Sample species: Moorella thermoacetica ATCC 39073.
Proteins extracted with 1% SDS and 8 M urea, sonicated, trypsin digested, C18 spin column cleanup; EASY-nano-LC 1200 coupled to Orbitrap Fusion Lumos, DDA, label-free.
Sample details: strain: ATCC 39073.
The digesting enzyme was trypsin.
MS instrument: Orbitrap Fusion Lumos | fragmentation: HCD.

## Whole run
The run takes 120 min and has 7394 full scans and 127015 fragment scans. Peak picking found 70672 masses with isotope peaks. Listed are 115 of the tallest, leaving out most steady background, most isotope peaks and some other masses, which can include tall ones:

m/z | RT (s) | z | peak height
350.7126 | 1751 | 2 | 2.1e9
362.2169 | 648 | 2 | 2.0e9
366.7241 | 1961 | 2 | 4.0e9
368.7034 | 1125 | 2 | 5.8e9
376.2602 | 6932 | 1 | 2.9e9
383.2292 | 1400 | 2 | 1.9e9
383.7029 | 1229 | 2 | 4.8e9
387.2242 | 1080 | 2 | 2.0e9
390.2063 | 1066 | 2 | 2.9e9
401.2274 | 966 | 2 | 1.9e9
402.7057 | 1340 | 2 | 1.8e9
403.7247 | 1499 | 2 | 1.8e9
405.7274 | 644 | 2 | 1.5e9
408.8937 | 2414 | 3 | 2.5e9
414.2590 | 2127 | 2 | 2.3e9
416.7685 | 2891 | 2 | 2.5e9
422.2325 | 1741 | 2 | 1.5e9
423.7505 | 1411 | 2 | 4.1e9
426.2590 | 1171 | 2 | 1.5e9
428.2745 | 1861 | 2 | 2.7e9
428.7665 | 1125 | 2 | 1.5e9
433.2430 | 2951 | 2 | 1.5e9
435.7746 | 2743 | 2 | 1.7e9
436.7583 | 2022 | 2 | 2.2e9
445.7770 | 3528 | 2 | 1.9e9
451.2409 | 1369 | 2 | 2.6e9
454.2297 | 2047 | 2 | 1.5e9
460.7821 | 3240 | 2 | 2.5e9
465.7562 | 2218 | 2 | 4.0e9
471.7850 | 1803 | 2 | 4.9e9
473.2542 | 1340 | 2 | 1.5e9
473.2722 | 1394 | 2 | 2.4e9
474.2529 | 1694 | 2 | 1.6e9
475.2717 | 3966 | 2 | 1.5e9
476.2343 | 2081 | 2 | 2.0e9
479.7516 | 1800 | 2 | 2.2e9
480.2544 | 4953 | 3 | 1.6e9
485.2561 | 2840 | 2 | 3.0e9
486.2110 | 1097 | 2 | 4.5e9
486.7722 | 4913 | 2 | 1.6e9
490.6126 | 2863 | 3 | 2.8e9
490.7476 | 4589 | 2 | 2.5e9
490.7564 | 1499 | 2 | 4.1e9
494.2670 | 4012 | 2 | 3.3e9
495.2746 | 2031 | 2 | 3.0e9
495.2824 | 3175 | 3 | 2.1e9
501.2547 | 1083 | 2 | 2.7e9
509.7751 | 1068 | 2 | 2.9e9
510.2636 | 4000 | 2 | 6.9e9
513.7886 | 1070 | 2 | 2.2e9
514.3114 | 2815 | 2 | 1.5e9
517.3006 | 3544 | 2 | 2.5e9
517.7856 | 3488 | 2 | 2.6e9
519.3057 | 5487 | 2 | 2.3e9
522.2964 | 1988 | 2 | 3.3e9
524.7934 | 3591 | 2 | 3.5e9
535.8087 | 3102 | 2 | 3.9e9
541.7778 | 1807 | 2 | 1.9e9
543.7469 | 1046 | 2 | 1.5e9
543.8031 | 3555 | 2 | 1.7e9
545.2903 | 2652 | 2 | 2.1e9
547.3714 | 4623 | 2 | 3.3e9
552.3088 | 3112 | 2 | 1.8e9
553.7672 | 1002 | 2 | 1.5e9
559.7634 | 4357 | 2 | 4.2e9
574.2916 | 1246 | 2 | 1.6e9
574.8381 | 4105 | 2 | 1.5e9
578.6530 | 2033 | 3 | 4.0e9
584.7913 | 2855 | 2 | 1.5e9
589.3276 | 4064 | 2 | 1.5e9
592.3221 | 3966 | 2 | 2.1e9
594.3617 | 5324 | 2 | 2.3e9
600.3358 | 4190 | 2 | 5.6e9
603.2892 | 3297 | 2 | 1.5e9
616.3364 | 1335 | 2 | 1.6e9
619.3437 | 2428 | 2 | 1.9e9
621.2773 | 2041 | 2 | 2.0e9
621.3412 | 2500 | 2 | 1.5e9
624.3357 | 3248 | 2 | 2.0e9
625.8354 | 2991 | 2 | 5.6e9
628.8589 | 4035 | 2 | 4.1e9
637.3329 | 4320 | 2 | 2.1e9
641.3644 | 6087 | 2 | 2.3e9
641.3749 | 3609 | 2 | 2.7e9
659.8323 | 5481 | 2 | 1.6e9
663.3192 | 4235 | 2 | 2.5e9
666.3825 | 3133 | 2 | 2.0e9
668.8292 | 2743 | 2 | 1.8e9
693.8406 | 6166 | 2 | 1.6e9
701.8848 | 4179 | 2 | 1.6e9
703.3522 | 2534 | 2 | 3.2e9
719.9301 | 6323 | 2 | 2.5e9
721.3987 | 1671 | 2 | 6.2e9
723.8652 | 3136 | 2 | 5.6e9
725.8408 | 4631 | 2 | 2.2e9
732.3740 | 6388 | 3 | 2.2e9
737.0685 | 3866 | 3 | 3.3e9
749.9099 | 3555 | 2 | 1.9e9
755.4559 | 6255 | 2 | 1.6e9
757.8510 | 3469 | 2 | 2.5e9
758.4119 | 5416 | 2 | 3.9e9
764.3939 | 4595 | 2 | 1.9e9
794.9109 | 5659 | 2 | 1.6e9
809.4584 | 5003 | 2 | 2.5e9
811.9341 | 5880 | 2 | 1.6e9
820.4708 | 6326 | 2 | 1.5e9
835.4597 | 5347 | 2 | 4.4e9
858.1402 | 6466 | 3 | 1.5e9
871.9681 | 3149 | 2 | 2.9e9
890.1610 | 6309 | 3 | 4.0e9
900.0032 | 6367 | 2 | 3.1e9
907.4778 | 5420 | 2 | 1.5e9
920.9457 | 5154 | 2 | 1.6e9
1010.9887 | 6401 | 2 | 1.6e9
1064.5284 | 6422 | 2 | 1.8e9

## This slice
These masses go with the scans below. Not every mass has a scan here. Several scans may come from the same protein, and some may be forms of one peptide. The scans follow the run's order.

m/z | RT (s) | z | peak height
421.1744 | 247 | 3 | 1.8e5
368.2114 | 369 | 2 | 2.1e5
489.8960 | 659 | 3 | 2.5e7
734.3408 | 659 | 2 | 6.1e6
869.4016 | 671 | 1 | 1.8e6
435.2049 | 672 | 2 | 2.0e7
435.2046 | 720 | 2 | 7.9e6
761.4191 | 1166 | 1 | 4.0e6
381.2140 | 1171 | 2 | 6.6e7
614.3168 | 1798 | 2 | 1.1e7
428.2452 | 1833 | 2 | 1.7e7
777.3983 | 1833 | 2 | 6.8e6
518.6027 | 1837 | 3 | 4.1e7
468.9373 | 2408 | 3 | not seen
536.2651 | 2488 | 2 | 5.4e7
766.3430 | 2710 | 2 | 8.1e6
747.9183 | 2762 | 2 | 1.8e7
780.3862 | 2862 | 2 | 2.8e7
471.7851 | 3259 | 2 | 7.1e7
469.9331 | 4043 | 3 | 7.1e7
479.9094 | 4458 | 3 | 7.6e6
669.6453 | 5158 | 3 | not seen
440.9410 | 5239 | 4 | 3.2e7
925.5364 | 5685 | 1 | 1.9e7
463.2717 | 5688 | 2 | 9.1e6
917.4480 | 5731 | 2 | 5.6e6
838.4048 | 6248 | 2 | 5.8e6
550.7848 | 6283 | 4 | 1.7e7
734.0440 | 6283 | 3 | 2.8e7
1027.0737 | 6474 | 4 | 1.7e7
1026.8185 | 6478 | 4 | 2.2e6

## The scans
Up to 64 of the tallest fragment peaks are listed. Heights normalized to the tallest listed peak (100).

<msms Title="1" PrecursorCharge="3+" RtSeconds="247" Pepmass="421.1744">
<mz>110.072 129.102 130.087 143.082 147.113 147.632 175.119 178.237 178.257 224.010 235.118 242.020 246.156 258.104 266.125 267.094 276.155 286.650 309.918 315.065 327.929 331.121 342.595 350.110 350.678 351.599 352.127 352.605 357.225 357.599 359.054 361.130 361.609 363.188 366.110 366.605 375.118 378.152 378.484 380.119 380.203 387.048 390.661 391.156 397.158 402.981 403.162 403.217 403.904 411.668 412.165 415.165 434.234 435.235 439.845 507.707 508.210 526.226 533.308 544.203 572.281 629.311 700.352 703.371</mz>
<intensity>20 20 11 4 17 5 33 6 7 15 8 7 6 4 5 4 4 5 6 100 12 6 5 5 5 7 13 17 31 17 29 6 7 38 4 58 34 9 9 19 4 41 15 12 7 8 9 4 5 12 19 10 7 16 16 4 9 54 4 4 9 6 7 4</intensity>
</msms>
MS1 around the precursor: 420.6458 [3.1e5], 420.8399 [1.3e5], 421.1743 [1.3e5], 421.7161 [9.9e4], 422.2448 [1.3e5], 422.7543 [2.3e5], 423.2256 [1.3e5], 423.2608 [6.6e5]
ID: no peptide assigned

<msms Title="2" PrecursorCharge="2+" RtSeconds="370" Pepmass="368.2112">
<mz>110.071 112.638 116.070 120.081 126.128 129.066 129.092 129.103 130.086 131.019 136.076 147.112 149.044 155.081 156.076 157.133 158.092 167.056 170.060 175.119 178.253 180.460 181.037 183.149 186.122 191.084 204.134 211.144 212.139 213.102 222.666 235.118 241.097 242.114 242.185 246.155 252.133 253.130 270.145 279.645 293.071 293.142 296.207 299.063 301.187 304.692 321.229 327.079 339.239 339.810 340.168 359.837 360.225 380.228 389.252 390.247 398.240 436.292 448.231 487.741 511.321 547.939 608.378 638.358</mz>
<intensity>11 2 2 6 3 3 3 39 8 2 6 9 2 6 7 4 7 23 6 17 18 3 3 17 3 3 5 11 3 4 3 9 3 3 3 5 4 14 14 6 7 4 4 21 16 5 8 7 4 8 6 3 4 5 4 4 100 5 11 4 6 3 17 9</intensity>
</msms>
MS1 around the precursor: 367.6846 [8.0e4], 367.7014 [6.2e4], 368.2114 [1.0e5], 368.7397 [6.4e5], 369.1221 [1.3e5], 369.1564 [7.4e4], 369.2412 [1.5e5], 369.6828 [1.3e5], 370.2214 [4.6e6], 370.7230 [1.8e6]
ID: no confident match
A peptide near this m/z would explain some peaks: KPLPPGK (2+), giving y1+ 147.112, y2+ 204.134, y3+ 301.187, b3+ 339.239, y4+ 398.240, b4+ 436.292, y5+ 511.321, y6+ 608.378

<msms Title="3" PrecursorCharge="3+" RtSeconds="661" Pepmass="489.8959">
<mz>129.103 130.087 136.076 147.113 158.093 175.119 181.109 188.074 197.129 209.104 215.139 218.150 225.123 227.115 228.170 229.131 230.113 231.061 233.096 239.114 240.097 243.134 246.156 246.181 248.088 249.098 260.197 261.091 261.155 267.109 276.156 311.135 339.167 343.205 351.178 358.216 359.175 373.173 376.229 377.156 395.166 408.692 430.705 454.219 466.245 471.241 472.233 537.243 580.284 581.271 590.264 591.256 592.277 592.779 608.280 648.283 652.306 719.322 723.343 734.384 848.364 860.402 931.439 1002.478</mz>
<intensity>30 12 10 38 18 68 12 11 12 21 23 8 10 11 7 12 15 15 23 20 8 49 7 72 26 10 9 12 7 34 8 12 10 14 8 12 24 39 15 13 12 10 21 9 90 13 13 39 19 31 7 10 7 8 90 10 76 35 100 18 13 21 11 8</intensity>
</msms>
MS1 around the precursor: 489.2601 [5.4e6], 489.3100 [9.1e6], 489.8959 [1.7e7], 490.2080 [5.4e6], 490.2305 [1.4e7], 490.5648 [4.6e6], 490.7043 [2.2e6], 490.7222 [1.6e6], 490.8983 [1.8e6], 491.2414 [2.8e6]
ID: HEQAAAHAADGYAR [firm, 99%]
From: Acetolactate synthase (Moth_2258, Q2RG94)
Ions assigned: {"723.343": "y7+", "608.280": "b6+", "466.245": "y4+", "652.306": "y6+", "175.119": "y1+", "373.173": "b7++", "537.243": "b5+", "267.109": "b2+", "581.271": "y5+", "430.705": "y8++", "209.104": "int AH", "860.402": "y8+", "239.114": "a2+", "580.284": "a6+", "158.093": "y1-NH3+", "377.156": "b3-H2O+", "229.131": "y2-NH3+", "395.166": "b3+", "181.109": "int AH-CO", "931.439": "y9+", "136.076": "immonium Y", "408.692": "b8++", "249.098": "b2-H2O+", "591.256": "b6-NH3+", "1002.478": "y10+", "351.178": "int AAAH", "592.779": "y12-NH3++", "246.156": "y2+", "590.264": "b6-H2O+"}

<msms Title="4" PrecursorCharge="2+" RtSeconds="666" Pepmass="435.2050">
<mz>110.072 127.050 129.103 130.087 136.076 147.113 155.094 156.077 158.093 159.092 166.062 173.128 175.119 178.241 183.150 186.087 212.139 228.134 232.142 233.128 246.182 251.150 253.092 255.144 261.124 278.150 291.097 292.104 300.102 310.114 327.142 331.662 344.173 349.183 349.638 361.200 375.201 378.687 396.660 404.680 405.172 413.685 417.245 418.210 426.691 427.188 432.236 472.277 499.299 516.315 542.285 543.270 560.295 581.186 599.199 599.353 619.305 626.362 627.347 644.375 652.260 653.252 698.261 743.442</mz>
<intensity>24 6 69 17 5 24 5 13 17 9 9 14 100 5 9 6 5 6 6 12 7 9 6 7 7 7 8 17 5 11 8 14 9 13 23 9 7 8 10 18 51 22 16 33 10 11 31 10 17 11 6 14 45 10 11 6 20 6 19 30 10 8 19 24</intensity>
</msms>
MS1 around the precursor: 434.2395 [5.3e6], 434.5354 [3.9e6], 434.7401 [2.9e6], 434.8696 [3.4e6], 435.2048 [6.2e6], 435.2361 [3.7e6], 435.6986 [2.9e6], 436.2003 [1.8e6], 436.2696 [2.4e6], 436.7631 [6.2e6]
ID: GDHQAWR [firm, 99%]
From: Acetolactate synthase (Moth_2258, Q2RG94)
Ions assigned: {"175.119": "y1+", "560.295": "y4+", "432.236": "y3+", "110.072": "immonium H", "158.093": "y1-NH3+", "292.104": "b3-H2O+", "543.270": "y4-NH3+", "349.183": "y5++", "310.114": "b3+", "426.691": "parent-NH3++", "344.173": "y2-NH3+", "159.092": "immonium W", "361.200": "y2+", "542.285": "y4-H2O+"}

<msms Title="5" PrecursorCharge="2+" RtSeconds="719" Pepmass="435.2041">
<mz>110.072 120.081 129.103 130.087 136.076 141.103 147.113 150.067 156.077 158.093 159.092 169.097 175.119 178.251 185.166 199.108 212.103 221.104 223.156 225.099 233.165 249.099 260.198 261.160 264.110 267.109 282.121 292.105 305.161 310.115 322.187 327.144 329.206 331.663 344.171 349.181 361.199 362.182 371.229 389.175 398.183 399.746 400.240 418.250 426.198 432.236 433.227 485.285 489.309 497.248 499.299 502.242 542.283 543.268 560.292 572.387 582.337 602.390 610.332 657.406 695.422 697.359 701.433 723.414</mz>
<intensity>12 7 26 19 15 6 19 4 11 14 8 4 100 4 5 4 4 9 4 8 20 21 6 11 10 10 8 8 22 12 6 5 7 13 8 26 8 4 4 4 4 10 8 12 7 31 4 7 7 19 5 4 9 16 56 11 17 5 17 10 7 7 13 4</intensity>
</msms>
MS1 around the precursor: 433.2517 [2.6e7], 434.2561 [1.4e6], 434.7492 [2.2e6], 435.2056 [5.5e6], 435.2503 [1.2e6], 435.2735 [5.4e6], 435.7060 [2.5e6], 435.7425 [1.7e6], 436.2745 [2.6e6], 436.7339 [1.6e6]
Same precursor as scan 4. Recurring here: that scan's b3+, y1+, y2+, y3+, y4+ and y5++.
ID: GDHQAWR [firm, 99%]
From: Acetolactate synthase (Moth_2258, Q2RG94)
Ions assigned: {"175.119": "y1+", "560.292": "y4+", "432.236": "y3+", "349.181": "y5++", "543.268": "y4-NH3+", "158.093": "y1-NH3+", "110.072": "immonium H", "310.115": "b3+", "542.283": "y4-H2O+", "292.105": "b3-H2O+", "344.171": "y2-NH3+", "159.092": "immonium W", "361.199": "y2+", "282.121": "a3+", "697.359": "y5+", "426.198": "parent-H2O++", "398.183": "y6-NH3++"}

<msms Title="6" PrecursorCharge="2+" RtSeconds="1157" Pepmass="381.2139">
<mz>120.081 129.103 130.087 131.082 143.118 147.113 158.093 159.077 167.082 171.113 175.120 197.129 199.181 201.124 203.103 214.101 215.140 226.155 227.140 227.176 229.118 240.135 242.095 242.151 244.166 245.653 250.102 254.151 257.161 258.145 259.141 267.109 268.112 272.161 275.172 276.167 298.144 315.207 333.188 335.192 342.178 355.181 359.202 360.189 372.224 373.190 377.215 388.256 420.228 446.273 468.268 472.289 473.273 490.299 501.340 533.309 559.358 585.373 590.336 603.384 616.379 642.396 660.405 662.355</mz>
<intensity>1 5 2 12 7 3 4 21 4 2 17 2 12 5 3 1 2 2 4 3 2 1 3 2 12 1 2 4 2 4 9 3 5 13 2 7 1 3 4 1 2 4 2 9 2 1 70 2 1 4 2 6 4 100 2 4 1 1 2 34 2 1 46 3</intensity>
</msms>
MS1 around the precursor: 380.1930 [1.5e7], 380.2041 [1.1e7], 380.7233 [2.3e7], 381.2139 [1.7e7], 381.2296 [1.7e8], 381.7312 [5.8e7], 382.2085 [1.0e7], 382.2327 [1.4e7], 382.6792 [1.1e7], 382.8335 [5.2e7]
ID: VEAFAPK [good, 90%]
From: Acetolactate synthase (Moth_2258, Q2RG94)
Ions assigned: {"272.161": "a3+", "244.166": "y2+", "201.124": "a2+", "129.103": "y1-H2O+", "227.140": "y2-NH3+", "533.309": "y5+", "147.113": "y1+", "662.355": "y6+", "315.207": "y3+", "226.155": "y2-H2O+", "130.087": "y1-NH3+", "229.118": "b2+", "120.081": "immonium F"}
Probable co-eluting peptide: TGLITTR (2+), giving b2+ 159.077, y1+ 175.120, y2+ 276.167, y3+ 377.215, y4+ 490.299, y5+ 603.384, y6+ 660.405

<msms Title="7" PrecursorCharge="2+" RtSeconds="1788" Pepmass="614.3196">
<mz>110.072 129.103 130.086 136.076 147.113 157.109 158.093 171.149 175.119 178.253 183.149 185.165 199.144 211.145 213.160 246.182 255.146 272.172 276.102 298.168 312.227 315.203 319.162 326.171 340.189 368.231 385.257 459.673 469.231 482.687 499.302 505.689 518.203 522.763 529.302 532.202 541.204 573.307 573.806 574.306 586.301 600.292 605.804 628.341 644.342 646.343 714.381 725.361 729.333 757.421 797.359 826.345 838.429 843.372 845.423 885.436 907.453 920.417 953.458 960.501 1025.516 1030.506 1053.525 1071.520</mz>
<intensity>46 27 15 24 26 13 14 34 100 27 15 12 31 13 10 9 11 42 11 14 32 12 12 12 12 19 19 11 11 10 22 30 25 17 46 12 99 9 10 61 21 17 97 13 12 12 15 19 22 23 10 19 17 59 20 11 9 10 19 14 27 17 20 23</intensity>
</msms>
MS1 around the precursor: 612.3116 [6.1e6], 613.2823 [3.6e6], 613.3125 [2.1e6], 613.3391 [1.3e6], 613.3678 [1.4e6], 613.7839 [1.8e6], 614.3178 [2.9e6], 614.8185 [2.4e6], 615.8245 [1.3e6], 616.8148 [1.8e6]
ID: RWQEENPLR [good, 90%]
From: Acetolactate synthase (Moth_2258, Q2RG94)
Ions assigned: {"175.119": "y1+", "605.804": "parent-NH3++", "843.372": "b6+", "1071.520": "y8+", "499.302": "y4+", "729.333": "b5+", "1053.525": "b8+", "368.231": "y3-NH3+", "385.257": "y3+", "826.345": "b6-NH3+", "600.292": "b4+", "158.093": "y1-NH3+", "628.341": "y5+", "157.109": "y1-H2O+", "885.436": "y7+"}
Probable co-eluting peptide: VVNAMGQPIDGK (2+), giving y1+ 147.113, b2+ 199.144, y3+ 319.162, y5+ 529.302, y7+ 714.381, y8+ 845.423, b10+ 1025.516, y10+ 1030.506

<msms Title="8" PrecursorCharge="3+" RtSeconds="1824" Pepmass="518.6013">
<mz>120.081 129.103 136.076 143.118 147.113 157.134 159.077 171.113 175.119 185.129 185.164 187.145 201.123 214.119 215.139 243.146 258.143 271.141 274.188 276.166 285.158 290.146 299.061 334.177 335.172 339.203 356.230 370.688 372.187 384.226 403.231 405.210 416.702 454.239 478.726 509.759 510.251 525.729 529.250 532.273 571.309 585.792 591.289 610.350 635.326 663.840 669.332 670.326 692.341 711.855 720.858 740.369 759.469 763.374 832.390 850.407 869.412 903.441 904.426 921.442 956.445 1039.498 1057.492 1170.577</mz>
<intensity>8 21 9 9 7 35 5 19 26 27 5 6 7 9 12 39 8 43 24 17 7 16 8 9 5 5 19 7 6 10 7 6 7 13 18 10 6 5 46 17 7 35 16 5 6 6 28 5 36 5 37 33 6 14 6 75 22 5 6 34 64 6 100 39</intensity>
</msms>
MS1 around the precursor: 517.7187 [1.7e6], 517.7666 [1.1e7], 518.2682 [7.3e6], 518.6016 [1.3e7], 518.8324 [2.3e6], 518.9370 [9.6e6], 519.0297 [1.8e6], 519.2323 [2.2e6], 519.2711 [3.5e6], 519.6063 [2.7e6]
ID: IGGGVITSEAHEEVR [firm, 99%]
From: Acetolactate synthase (Moth_2258, Q2RG94)
Ions assigned: {"1057.492": "y9+", "956.445": "y8+", "529.250": "y9++", "271.141": "int GGGV", "1170.577": "y10+", "720.858": "y14++", "692.341": "y13++", "585.792": "y10++", "740.369": "y6+", "669.332": "y5+", "175.119": "y1+", "274.188": "y2+", "869.412": "y7+", "171.113": "b2+", "356.230": "a5+", "478.726": "y8++", "532.273": "y4+", "215.139": "int IT", "384.226": "b5+", "214.119": "int GGV", "143.118": "a2+", "403.231": "y3+", "285.158": "b4+", "370.688": "y6++", "187.145": "int IT-CO", "663.840": "y12++", "635.326": "y11++", "711.855": "y14-H2O++", "335.172": "y5++"}

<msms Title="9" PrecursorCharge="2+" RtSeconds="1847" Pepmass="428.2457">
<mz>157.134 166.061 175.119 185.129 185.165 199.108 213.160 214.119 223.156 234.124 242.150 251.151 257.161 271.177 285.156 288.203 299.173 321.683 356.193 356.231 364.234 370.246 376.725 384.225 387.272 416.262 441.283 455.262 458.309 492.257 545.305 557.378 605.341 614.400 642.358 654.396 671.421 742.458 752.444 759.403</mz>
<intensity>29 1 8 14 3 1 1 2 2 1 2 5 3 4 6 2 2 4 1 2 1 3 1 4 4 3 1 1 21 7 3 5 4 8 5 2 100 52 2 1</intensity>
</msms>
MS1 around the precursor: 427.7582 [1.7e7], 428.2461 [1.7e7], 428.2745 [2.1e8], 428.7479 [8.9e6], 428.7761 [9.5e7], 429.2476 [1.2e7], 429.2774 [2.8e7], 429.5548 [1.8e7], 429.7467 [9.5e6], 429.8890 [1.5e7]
ID: no peptide assigned
A peptide near this m/z would explain some peaks: LAGGVAVIR (2+), giving y1+ 175.119, b2+ 185.129, b3+ 242.150, y2+ 288.203, b4+ 299.173, y3+ 387.272, y4+ 458.309, y5+ 557.378, y6+ 614.400, y7+ 671.421, y8+ 742.458

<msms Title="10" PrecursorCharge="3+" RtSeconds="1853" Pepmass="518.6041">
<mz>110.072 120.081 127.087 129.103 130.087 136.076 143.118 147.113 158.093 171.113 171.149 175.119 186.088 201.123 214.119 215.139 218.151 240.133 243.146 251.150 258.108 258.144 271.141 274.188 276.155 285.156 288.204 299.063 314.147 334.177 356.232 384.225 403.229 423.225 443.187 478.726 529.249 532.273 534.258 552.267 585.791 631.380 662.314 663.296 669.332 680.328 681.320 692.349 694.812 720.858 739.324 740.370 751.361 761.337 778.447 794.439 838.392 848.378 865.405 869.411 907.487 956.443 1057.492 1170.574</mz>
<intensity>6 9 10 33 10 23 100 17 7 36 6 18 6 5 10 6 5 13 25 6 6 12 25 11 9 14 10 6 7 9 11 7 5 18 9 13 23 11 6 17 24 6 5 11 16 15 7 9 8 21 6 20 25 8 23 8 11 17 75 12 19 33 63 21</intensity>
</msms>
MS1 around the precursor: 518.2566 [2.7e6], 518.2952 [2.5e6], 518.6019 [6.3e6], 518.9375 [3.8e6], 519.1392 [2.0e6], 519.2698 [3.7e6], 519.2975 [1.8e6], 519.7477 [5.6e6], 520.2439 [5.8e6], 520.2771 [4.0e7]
Same precursor as scan 8 and at about the same time. The peaks in common include that scan's y8+, y8++, y9+, y9++, y10+, y10++, y13++ and y14++.
ID: IGGGVITSEAHEEVR [firm, 99%]
From: Acetolactate synthase (Moth_2258, Q2RG94)
Ions assigned: {"143.118": "a2+", "1057.492": "y9+", "171.113": "b2+", "956.443": "y8+", "271.141": "int GGGV", "585.791": "y10++", "529.249": "y9++", "1170.574": "y10+", "720.858": "y14++", "740.370": "y6+", "175.119": "y1+", "669.332": "y5+", "285.156": "b4+", "478.726": "y8++", "869.411": "y7+", "532.273": "y4+", "274.188": "y2+", "356.232": "a5+", "214.119": "int GGV", "692.349": "y13++", "158.093": "y1-NH3+", "384.225": "b5+", "215.139": "int IT", "110.072": "immonium H", "403.229": "y3+"}

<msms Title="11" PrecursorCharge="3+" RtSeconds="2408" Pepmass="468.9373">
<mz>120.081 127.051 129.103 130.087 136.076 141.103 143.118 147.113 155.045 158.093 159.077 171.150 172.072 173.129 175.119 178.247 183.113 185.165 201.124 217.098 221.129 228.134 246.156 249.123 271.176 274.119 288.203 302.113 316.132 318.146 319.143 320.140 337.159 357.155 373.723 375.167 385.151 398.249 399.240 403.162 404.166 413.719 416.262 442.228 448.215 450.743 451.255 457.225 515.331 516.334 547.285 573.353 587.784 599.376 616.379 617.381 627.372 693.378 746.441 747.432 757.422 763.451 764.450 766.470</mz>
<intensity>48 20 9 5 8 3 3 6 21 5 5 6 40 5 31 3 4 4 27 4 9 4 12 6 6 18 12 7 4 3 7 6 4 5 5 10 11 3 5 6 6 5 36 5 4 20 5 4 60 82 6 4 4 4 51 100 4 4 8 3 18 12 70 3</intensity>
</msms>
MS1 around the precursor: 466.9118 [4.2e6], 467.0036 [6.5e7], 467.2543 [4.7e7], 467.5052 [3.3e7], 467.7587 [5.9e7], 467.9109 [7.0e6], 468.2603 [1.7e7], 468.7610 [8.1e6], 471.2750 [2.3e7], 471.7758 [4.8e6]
ID: VVQAHIPIVSDAR [good, 90%]
From: Acetolactate synthase (Moth_2258, Q2RG94)
Ions assigned: {"175.119": "y1+", "757.422": "y7+", "246.156": "y2+", "171.150": "a2+", "547.285": "y5+", "158.093": "y1-NH3+", "448.215": "y4+"}
Probable co-eluting peptide: GNFTVQIR (2+), giving b2+ 172.072, y2+ 288.203, b3+ 319.143, y3+ 416.262, y4+ 515.331, y5+ 616.379, y6+ 763.451

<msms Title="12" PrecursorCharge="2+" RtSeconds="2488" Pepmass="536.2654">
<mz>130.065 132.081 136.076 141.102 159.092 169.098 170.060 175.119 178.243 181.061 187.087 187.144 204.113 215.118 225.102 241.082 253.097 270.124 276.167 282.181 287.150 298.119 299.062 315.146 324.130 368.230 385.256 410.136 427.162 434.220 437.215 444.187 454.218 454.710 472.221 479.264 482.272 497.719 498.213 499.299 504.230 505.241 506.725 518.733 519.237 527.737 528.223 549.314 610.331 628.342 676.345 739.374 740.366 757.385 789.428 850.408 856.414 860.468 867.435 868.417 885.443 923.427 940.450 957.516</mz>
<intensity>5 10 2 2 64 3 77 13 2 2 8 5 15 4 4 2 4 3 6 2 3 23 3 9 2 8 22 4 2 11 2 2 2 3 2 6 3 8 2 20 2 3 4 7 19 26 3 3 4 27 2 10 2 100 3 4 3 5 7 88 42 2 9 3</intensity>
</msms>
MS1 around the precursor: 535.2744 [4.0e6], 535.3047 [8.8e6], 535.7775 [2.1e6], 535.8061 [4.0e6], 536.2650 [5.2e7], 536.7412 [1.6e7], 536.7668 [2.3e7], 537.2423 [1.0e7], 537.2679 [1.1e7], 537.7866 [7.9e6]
Compared with scan 7, the neutral mass is about 156.11 Da lighter. The peaks in common include that scan's y1+, y3+, y4+, y5+ and y7+. Moved by the same mass: that scan's b4+ to 444.187 (b3+ here).
ID: WQEENPLR [firm, 99%]
From: Acetolactate synthase (Moth_2258, Q2RG94)
Ions assigned: {"757.385": "y6+", "868.417": "y7-NH3+", "159.092": "immonium W", "885.443": "y7+", "628.342": "y5+", "298.119": "b2-NH3+", "385.256": "y3+", "499.299": "y4+", "175.119": "y1+", "434.220": "y7-H2O++", "739.374": "y6-H2O+", "315.146": "b2+", "368.230": "y3-NH3+", "867.435": "y7-H2O+", "610.331": "y5-H2O+", "482.272": "y4-NH3+", "287.150": "a2+", "427.162": "b3-NH3+", "444.187": "b3+"}

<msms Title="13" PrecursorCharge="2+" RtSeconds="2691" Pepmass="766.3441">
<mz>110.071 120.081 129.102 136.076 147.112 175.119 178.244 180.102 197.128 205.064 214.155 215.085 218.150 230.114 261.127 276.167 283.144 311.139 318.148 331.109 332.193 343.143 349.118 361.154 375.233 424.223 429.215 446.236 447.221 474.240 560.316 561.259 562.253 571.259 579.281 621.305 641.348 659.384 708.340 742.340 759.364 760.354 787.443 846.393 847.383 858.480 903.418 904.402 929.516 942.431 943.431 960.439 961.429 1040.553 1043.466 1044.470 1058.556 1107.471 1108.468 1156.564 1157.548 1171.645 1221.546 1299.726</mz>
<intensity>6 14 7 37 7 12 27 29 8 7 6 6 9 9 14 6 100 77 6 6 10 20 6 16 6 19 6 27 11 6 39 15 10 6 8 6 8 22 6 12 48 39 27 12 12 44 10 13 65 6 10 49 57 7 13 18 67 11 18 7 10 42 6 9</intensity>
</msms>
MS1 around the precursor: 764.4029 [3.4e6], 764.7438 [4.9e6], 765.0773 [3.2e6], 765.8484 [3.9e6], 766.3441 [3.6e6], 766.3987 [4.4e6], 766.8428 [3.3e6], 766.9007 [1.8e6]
ID: YFLM[Oxidation]GGSPTDNNAK with an M+1 precursor [good, 90%]
From: D-xylose-binding periplasmic protein (Moth_2022, Q2RGX1)
Ions assigned: {"283.144": "a2+", "311.139": "b2+", "960.439": "y10+", "759.364": "y7+", "136.076": "immonium Y", "446.236": "y4+", "424.223": "b3+", "1108.468": "y11+ isotope", "561.259": "y5+", "120.081": "immonium F", "742.340": "y7-NH3+", "846.393": "y8+", "1107.471": "y11+", "332.193": "y3+", "943.431": "y10-H2O+ isotope", "903.418": "y9+", "218.150": "y2+", "129.102": "y1-H2O+", "1156.564": "y12-CH4SO+", "147.112": "y1+", "349.118": "int M[Oxidation]GGS", "571.259": "b4+", "942.431": "y10-H2O+", "708.340": "b7-CH4SO+", "621.305": "b6-CH4SO+", "318.148": "int LM[Oxidation]G"}
Probable co-eluting peptide: MTQLEAAQVGQVTR (2+), giving y1+ 175.119, y2+ 276.167, b3+ 361.154, y3+ 375.233, b4+ 474.240, y5+ 560.316, y6+ 659.384, y7+ 787.443, y8+ 858.480, y9+ 929.516, y10+ 1058.556, y11+ 1171.645

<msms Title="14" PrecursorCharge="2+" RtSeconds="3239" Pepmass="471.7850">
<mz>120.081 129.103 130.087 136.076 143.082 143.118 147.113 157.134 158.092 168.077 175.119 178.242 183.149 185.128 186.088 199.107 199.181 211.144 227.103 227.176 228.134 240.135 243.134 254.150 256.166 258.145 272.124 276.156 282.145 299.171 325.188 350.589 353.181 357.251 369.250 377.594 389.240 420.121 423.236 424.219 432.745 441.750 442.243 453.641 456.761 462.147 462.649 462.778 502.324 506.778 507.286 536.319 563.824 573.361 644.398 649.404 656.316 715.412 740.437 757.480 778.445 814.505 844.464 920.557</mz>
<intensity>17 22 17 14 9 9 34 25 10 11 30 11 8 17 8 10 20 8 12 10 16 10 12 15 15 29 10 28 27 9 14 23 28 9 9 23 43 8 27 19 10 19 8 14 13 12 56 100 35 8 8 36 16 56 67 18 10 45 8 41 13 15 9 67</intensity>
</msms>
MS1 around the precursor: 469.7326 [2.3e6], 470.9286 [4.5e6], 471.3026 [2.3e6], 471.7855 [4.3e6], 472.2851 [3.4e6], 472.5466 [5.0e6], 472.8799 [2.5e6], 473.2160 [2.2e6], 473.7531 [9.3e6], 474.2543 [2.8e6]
ID: QGLAAILEK [firm, 99%]
From: Acetolactate synthase (Moth_2258, Q2RG94)
Ions assigned: {"462.778": "parent-H2O++", "644.398": "y6+", "573.361": "y5+", "389.240": "y3+", "757.480": "y7+", "536.319": "b6-H2O+", "502.324": "y4+", "147.113": "y1+", "258.145": "y2-H2O+", "353.181": "b4-NH3+", "276.156": "y2+", "282.145": "b3-NH3+", "423.236": "b5-H2O+", "157.134": "int LA-CO", "129.103": "y1-H2O+", "199.181": "int IL-CO", "424.219": "b5-NH3+", "649.404": "b7-H2O+", "185.128": "int LA", "130.087": "y1-NH3+", "256.166": "int LAA", "814.505": "y8+", "778.445": "b8-H2O+", "243.134": "int LE", "168.077": "b2-H2O+", "227.176": "int IL", "158.092": "a2+", "299.171": "b3+", "369.250": "int LAAI", "143.082": "int AA", "186.088": "b2+"}

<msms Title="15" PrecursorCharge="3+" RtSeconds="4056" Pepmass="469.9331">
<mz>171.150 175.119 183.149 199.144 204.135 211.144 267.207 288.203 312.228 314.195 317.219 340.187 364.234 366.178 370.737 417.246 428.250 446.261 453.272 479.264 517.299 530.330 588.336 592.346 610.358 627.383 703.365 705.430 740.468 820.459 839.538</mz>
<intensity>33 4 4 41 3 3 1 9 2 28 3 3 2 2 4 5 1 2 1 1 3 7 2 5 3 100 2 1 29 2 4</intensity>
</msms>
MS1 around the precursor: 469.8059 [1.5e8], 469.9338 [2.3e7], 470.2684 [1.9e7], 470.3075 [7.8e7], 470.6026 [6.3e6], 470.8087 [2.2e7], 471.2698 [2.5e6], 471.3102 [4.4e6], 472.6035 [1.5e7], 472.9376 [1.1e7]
ID: IIHIDIDAAEIGK [good, 90%]
From: Acetolactate synthase (Moth_2258, Q2RG94)
Ions assigned: {"592.346": "b5+", "204.135": "y2+", "517.299": "y5+", "317.219": "y3+", "364.234": "b3+", "588.336": "y6+", "446.261": "y4+", "820.459": "b7+", "703.365": "y7+", "428.250": "y4-H2O+", "705.430": "b6+"}
Probable co-eluting peptide: VVIPIELR (2+), giving y1+ 175.119, b2+ 199.144, y2+ 288.203, b3+ 312.228, y3+ 417.246, y4+ 530.330, y5+ 627.383, y6+ 740.468, y7+ 839.538

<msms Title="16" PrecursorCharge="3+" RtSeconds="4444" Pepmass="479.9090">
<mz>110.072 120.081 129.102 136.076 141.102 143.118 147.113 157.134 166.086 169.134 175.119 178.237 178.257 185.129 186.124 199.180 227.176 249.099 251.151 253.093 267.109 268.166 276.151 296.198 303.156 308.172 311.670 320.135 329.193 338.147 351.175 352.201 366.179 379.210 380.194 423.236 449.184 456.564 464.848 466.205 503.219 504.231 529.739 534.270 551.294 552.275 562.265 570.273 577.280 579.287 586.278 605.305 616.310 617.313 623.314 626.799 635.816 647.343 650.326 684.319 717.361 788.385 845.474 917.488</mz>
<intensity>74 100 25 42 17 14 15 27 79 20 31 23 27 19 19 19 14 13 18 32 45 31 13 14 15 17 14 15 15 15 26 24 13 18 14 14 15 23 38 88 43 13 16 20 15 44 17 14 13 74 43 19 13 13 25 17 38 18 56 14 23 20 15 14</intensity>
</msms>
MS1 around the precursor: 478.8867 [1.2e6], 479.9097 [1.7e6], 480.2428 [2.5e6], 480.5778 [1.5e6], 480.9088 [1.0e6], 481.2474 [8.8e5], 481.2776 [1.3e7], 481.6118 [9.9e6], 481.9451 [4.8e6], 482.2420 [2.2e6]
ID: NVHDLAATIHEAF [firm, 99%]
From: Acetolactate synthase (Moth_2258, Q2RG94)
Ions assigned: {"120.081": "immonium F", "466.205": "b4+", "166.086": "y1+", "110.072": "immonium H", "579.287": "b5+", "650.326": "b6+", "503.219": "y4+", "351.175": "b3+", "352.201": "int TIH", "717.361": "y6+", "788.385": "y7+", "186.124": "a2+", "562.265": "b5-NH3+", "449.184": "b4-NH3+", "320.135": "int HEA-H2O", "551.294": "a5+", "338.147": "int HEA", "380.194": "int IHE", "423.236": "int ATIH", "917.488": "b9-H2O+", "616.310": "y5+", "366.179": "int HDL"}

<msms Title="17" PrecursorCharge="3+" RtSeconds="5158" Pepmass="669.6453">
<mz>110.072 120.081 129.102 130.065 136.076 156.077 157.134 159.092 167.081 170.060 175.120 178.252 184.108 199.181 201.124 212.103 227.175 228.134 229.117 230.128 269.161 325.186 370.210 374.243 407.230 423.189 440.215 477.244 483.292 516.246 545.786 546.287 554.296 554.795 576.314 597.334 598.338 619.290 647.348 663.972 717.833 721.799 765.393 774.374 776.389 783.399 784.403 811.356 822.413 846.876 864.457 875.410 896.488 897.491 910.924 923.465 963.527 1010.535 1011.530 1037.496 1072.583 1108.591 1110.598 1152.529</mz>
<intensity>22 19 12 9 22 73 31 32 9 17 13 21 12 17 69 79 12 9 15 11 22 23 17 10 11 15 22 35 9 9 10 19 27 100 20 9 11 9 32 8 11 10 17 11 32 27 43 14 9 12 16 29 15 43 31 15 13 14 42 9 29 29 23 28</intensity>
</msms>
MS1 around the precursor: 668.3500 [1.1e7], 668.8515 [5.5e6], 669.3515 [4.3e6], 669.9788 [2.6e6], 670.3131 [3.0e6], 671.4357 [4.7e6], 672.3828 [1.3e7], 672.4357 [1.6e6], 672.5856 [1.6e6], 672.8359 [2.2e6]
ID: unknown

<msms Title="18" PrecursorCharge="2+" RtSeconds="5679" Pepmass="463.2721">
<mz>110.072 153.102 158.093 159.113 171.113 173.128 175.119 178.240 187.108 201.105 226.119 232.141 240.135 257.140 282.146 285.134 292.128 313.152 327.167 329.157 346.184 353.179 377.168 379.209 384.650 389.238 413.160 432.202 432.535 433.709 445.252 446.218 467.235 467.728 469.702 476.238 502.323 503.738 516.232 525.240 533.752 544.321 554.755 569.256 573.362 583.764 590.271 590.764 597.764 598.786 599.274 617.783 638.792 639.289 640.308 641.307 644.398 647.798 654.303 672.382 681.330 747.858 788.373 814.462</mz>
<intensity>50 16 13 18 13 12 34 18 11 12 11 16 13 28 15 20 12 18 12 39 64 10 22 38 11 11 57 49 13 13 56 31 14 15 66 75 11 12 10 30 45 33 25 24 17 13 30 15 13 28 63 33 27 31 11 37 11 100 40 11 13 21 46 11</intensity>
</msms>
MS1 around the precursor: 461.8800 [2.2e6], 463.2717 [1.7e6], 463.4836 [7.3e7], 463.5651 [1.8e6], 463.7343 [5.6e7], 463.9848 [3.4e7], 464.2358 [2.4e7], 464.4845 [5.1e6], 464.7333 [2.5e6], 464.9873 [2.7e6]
Against scan 14, this peptide measures about 17.03 Da lighter. Recurring here: scan 14's y3+, y4+, y5+ and y6+. Shifted by that mass: that scan's b3+ to 282.146.
ID: [Gln->pyro-Glu]-QGLAAILEK [good, 90%]
From: Acetolactate synthase (Moth_2258, Q2RG94)
Ions assigned: {"573.362": "y5+", "282.146": "b3+", "502.323": "y4+", "644.398": "y6+", "389.238": "y3+", "353.179": "b4+"}

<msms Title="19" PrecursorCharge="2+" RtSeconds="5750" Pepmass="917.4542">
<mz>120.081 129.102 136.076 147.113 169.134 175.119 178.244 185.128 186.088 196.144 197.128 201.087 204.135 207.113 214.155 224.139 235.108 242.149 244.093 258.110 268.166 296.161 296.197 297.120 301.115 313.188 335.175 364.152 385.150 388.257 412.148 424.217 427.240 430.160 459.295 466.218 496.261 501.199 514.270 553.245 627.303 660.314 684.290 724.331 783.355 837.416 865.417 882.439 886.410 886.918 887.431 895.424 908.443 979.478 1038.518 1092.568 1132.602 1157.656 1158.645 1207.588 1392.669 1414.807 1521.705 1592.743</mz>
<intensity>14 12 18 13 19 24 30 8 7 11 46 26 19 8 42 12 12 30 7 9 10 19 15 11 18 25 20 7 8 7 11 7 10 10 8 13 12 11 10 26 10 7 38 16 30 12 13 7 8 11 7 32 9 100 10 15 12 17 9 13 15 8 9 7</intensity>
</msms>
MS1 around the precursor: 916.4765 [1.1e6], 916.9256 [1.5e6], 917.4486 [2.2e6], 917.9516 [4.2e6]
ID: QLAEGQDIPVVMSMMGK [firm, 99%]
From: Acetolactate synthase (Moth_2258, Q2RG94)
Ions assigned: {"979.478": "y9+", "197.128": "int PV", "214.155": "a2+", "684.290": "y6+", "242.149": "b2+", "783.355": "y7+", "201.087": "int AE", "553.245": "y5+", "313.188": "b3+", "335.175": "y3+", "296.161": "b3-NH3+", "204.135": "y2+", "169.134": "int PV-CO", "301.115": "int GQD", "724.331": "b7-H2O+", "1392.669": "y13+", "1092.568": "y10+", "296.197": "int PVV", "1207.588": "y11+", "466.218": "y4+", "147.113": "y1+", "224.139": "b2-H2O+", "129.102": "y1-H2O+", "837.416": "b8-H2O+", "1132.602": "b11-H2O+", "627.303": "b6+", "427.240": "int PVVM", "514.270": "int PVVMS", "430.160": "int EGQD", "258.110": "int AEG", "908.443": "parent-H2O++", "1521.705": "y14+", "185.128": "int LA", "1592.743": "y15+", "424.217": "b4-H2O+", "186.088": "int GQ", "882.439": "y8+", "244.093": "int QD"}

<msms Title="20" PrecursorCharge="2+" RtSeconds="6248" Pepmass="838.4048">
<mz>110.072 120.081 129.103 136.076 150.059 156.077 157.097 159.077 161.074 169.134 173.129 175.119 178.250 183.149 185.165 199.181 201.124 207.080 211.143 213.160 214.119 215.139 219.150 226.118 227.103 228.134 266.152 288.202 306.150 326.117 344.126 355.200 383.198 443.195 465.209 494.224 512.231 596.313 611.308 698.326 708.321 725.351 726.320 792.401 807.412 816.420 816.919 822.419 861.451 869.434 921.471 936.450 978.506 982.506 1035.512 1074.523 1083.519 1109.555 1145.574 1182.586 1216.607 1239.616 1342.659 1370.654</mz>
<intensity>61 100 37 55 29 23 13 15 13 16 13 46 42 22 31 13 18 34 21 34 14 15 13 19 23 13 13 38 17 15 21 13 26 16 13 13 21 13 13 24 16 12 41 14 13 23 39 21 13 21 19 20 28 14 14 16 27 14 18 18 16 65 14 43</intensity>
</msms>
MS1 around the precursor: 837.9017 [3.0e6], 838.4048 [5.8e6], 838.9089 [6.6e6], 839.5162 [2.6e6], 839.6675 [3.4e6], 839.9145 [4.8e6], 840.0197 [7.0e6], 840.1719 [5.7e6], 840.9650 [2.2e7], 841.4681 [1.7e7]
ID: GGFPETHPLFVGMVGM [firm, 99%]
From: Acetolactate synthase (Moth_2258, Q2RG94)
Ions assigned: {"120.081": "immonium F", "1239.616": "b12+", "110.072": "immonium H", "1370.654": "b13+", "726.320": "b7+", "207.080": "y2+", "150.059": "y1+", "1083.519": "b10+", "698.326": "a7+", "936.450": "b9+", "1182.586": "b11+", "306.150": "y3+", "708.321": "b7-H2O+", "1342.659": "a13+", "611.308": "b12-H2O++", "465.209": "int PETH"}

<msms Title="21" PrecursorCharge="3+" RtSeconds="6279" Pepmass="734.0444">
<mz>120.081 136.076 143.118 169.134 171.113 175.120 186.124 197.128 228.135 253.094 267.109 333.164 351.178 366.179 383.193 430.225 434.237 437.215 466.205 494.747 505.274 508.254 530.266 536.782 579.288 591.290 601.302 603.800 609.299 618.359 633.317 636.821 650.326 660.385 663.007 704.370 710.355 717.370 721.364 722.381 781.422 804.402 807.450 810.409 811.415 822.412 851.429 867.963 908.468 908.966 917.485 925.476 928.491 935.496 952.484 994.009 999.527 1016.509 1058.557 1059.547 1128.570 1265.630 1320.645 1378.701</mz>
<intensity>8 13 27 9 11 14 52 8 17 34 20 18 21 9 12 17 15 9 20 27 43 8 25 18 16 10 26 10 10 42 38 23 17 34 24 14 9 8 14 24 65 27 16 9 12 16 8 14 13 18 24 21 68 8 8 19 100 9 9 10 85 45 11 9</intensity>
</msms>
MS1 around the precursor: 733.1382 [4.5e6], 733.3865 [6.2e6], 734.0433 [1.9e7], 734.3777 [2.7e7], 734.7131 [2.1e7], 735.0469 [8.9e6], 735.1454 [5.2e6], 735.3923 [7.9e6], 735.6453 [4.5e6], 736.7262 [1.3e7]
Relative to scan 16, this peptide measures about 762.41 Da heavier. The peaks in common include that scan's b3+, b4+, b5+ and b6+. Moved by the same mass: scan 16's y1+ to 928.491 (y8+ here), y4+ to 1265.630 (y11+ here).
ID: NVHDLAATIHEAFYIATTGR [firm, 99%]
From: Acetolactate synthase (Moth_2258, Q2RG94)
Ions assigned: {"999.527": "y9+", "1128.570": "y10+", "928.491": "y8+", "781.422": "y7+", "186.124": "a2+", "1265.630": "y11+", "505.274": "y5+", "618.359": "y6+", "633.317": "y11++", "253.094": "int HD", "804.402": "b8-H2O+", "601.302": "b11++", "917.485": "b9-H2O+", "663.007": "y18+++", "636.821": "b12++", "925.476": "y17++", "351.178": "b3+", "267.109": "int HE", "466.205": "b4+", "994.009": "y18++", "333.164": "b3-H2O+", "536.782": "b10++", "650.326": "b6+", "822.412": "b8+", "579.288": "b5+", "434.237": "y4+", "867.963": "y16++", "721.364": "b7+", "175.120": "y1+", "136.076": "immonium Y", "811.415": "y15++", "437.215": "int HDLA", "710.355": "b13++", "366.179": "int HDL", "120.081": "immonium F", "935.496": "b9+"}

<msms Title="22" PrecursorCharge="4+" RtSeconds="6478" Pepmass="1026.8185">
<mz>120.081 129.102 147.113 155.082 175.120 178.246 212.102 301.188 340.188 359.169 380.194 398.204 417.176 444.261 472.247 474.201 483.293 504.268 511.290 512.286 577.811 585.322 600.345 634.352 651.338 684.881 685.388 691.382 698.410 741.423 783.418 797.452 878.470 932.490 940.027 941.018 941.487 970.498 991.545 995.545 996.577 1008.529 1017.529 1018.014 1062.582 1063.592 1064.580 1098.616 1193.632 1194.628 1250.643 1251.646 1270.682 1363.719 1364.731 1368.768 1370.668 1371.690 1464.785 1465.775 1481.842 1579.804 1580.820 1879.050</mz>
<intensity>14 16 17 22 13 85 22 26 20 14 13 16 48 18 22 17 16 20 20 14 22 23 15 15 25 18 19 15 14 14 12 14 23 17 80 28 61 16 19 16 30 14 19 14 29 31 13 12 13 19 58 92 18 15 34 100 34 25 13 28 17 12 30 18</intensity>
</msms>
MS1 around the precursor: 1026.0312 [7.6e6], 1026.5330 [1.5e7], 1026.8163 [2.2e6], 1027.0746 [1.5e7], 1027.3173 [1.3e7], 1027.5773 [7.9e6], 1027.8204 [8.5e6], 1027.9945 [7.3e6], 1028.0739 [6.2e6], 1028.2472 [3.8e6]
ID: LTGAEIIVQALQAEGVDTVFGIPGGSVLPLYHELAVASIR [good, 90%]
From: Acetolactate synthase (Moth_2258, Q2RG94)
Ions assigned: {"1368.768": "y12+", "940.027": "y18++", "996.577": "b10+", "585.322": "b6+", "472.247": "b5+", "212.102": "int PGG", "511.290": "int PGGSVL", "685.388": "y12++ isotope", "684.881": "y12++", "1879.050": "y18+", "1481.842": "y13+", "398.204": "int PGGSV", "120.081": "immonium F", "741.423": "y13++", "698.410": "b7+", "380.194": "int HEL", "175.120": "y1+", "1098.616": "y21++"}

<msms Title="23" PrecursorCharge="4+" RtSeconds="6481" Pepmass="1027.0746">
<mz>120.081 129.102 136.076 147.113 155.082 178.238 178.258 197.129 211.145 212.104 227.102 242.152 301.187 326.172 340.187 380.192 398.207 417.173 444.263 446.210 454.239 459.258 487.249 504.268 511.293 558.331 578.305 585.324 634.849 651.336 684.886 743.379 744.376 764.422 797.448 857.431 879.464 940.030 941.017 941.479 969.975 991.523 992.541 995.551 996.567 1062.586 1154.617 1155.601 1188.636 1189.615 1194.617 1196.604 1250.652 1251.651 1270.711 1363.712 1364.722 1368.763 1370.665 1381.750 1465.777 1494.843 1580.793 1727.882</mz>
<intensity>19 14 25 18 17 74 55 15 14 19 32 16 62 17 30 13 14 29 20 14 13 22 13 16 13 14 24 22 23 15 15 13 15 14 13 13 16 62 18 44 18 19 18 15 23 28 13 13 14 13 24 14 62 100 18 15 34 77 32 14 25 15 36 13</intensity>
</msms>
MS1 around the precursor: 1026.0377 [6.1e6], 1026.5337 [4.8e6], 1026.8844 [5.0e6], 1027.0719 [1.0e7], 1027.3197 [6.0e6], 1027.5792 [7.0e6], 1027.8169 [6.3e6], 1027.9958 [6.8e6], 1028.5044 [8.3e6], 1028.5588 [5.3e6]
ID: LTGAEIIVQALQAEGVDTVFGIPGGSVLPLYHELAVASIR with an M+1 precursor [tentative, 60%]; else anything else [tentative, 40%]
From: Acetolactate synthase (Moth_2258, Q2RG94), if the peptide is right
Ions assigned: {"1368.763": "y12+", "940.030": "y18++", "136.076": "immonium Y", "996.567": "b10+", "585.324": "b6+", "120.081": "immonium F", "197.129": "b2-H2O+", "1494.843": "b15+", "995.551": "y9+", "684.886": "y12++", "454.239": "b5-H2O+"}

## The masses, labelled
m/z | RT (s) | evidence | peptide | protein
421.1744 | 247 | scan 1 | unknown | -
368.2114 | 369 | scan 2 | unknown | -
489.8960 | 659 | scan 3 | HEQAAAHAADGYAR | Acetolactate synthase (Q2RG94)
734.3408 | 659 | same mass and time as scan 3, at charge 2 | HEQAAAHAADGYAR | Acetolactate synthase (Q2RG94)
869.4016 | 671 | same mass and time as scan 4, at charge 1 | GDHQAWR | Acetolactate synthase (Q2RG94)
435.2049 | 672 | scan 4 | GDHQAWR | Acetolactate synthase (Q2RG94)
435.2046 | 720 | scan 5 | GDHQAWR | Acetolactate synthase (Q2RG94)
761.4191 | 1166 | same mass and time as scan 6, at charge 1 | VEAFAPK | Acetolactate synthase (Q2RG94)
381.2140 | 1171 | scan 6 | VEAFAPK | Acetolactate synthase (Q2RG94)
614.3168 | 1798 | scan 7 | RWQEENPLR | Acetolactate synthase (Q2RG94)
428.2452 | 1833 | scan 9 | unknown | -
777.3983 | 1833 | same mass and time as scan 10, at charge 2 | IGGGVITSEAHEEVR | Acetolactate synthase (Q2RG94)
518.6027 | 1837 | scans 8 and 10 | IGGGVITSEAHEEVR | Acetolactate synthase (Q2RG94)
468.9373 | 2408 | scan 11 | VVQAHIPIVSDAR | Acetolactate synthase (Q2RG94)
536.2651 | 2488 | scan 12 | WQEENPLR | Acetolactate synthase (Q2RG94)
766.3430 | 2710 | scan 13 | YFLM[Oxidation]GGSPTDNNAK with an M+1 precursor | D-xylose-binding periplasmic protein (Q2RGX1)
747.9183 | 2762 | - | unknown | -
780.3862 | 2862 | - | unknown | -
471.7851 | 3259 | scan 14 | QGLAAILEK | Acetolactate synthase (Q2RG94)
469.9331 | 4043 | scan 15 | IIHIDIDAAEIGK | Acetolactate synthase (Q2RG94)
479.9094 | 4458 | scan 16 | NVHDLAATIHEAF | Acetolactate synthase (Q2RG94)
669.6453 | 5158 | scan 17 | unknown | -
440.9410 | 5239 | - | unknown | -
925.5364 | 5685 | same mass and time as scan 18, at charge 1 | [Gln->pyro-Glu]-QGLAAILEK | Acetolactate synthase (Q2RG94)
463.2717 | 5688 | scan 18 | [Gln->pyro-Glu]-QGLAAILEK | Acetolactate synthase (Q2RG94)
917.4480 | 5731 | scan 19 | QLAEGQDIPVVMSMMGK | Acetolactate synthase (Q2RG94)
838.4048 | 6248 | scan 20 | GGFPETHPLFVGMVGM | Acetolactate synthase (Q2RG94)
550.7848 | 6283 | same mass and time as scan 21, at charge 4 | NVHDLAATIHEAFYIATTGR | Acetolactate synthase (Q2RG94)
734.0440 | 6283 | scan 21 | NVHDLAATIHEAFYIATTGR | Acetolactate synthase (Q2RG94)
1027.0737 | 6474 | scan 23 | LTGAEIIVQALQAEGVDTVFGIPGGSVLPLYHELAVASIR with an M+1 precursor (uncertain) | Acetolactate synthase (Q2RG94), if the peptide is right
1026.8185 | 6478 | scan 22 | LTGAEIIVQALQAEGVDTVFGIPGGSVLPLYHELAVASIR | Acetolactate synthase (Q2RG94)

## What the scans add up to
- Scans 3, 4, 5, 6, 7, 8, 10, 11, 12, 14, 15, 16, 18, 19, 20, 21 and 22: 14 peptides of Acetolactate synthase (Moth_2258, Q2RG94). These scans cover residues 14-53, 59-72, 143-162, 220-267, 298-304, 307-341, 346-352 and 357-365 of its 569 residues. Scan 23 may belong here too.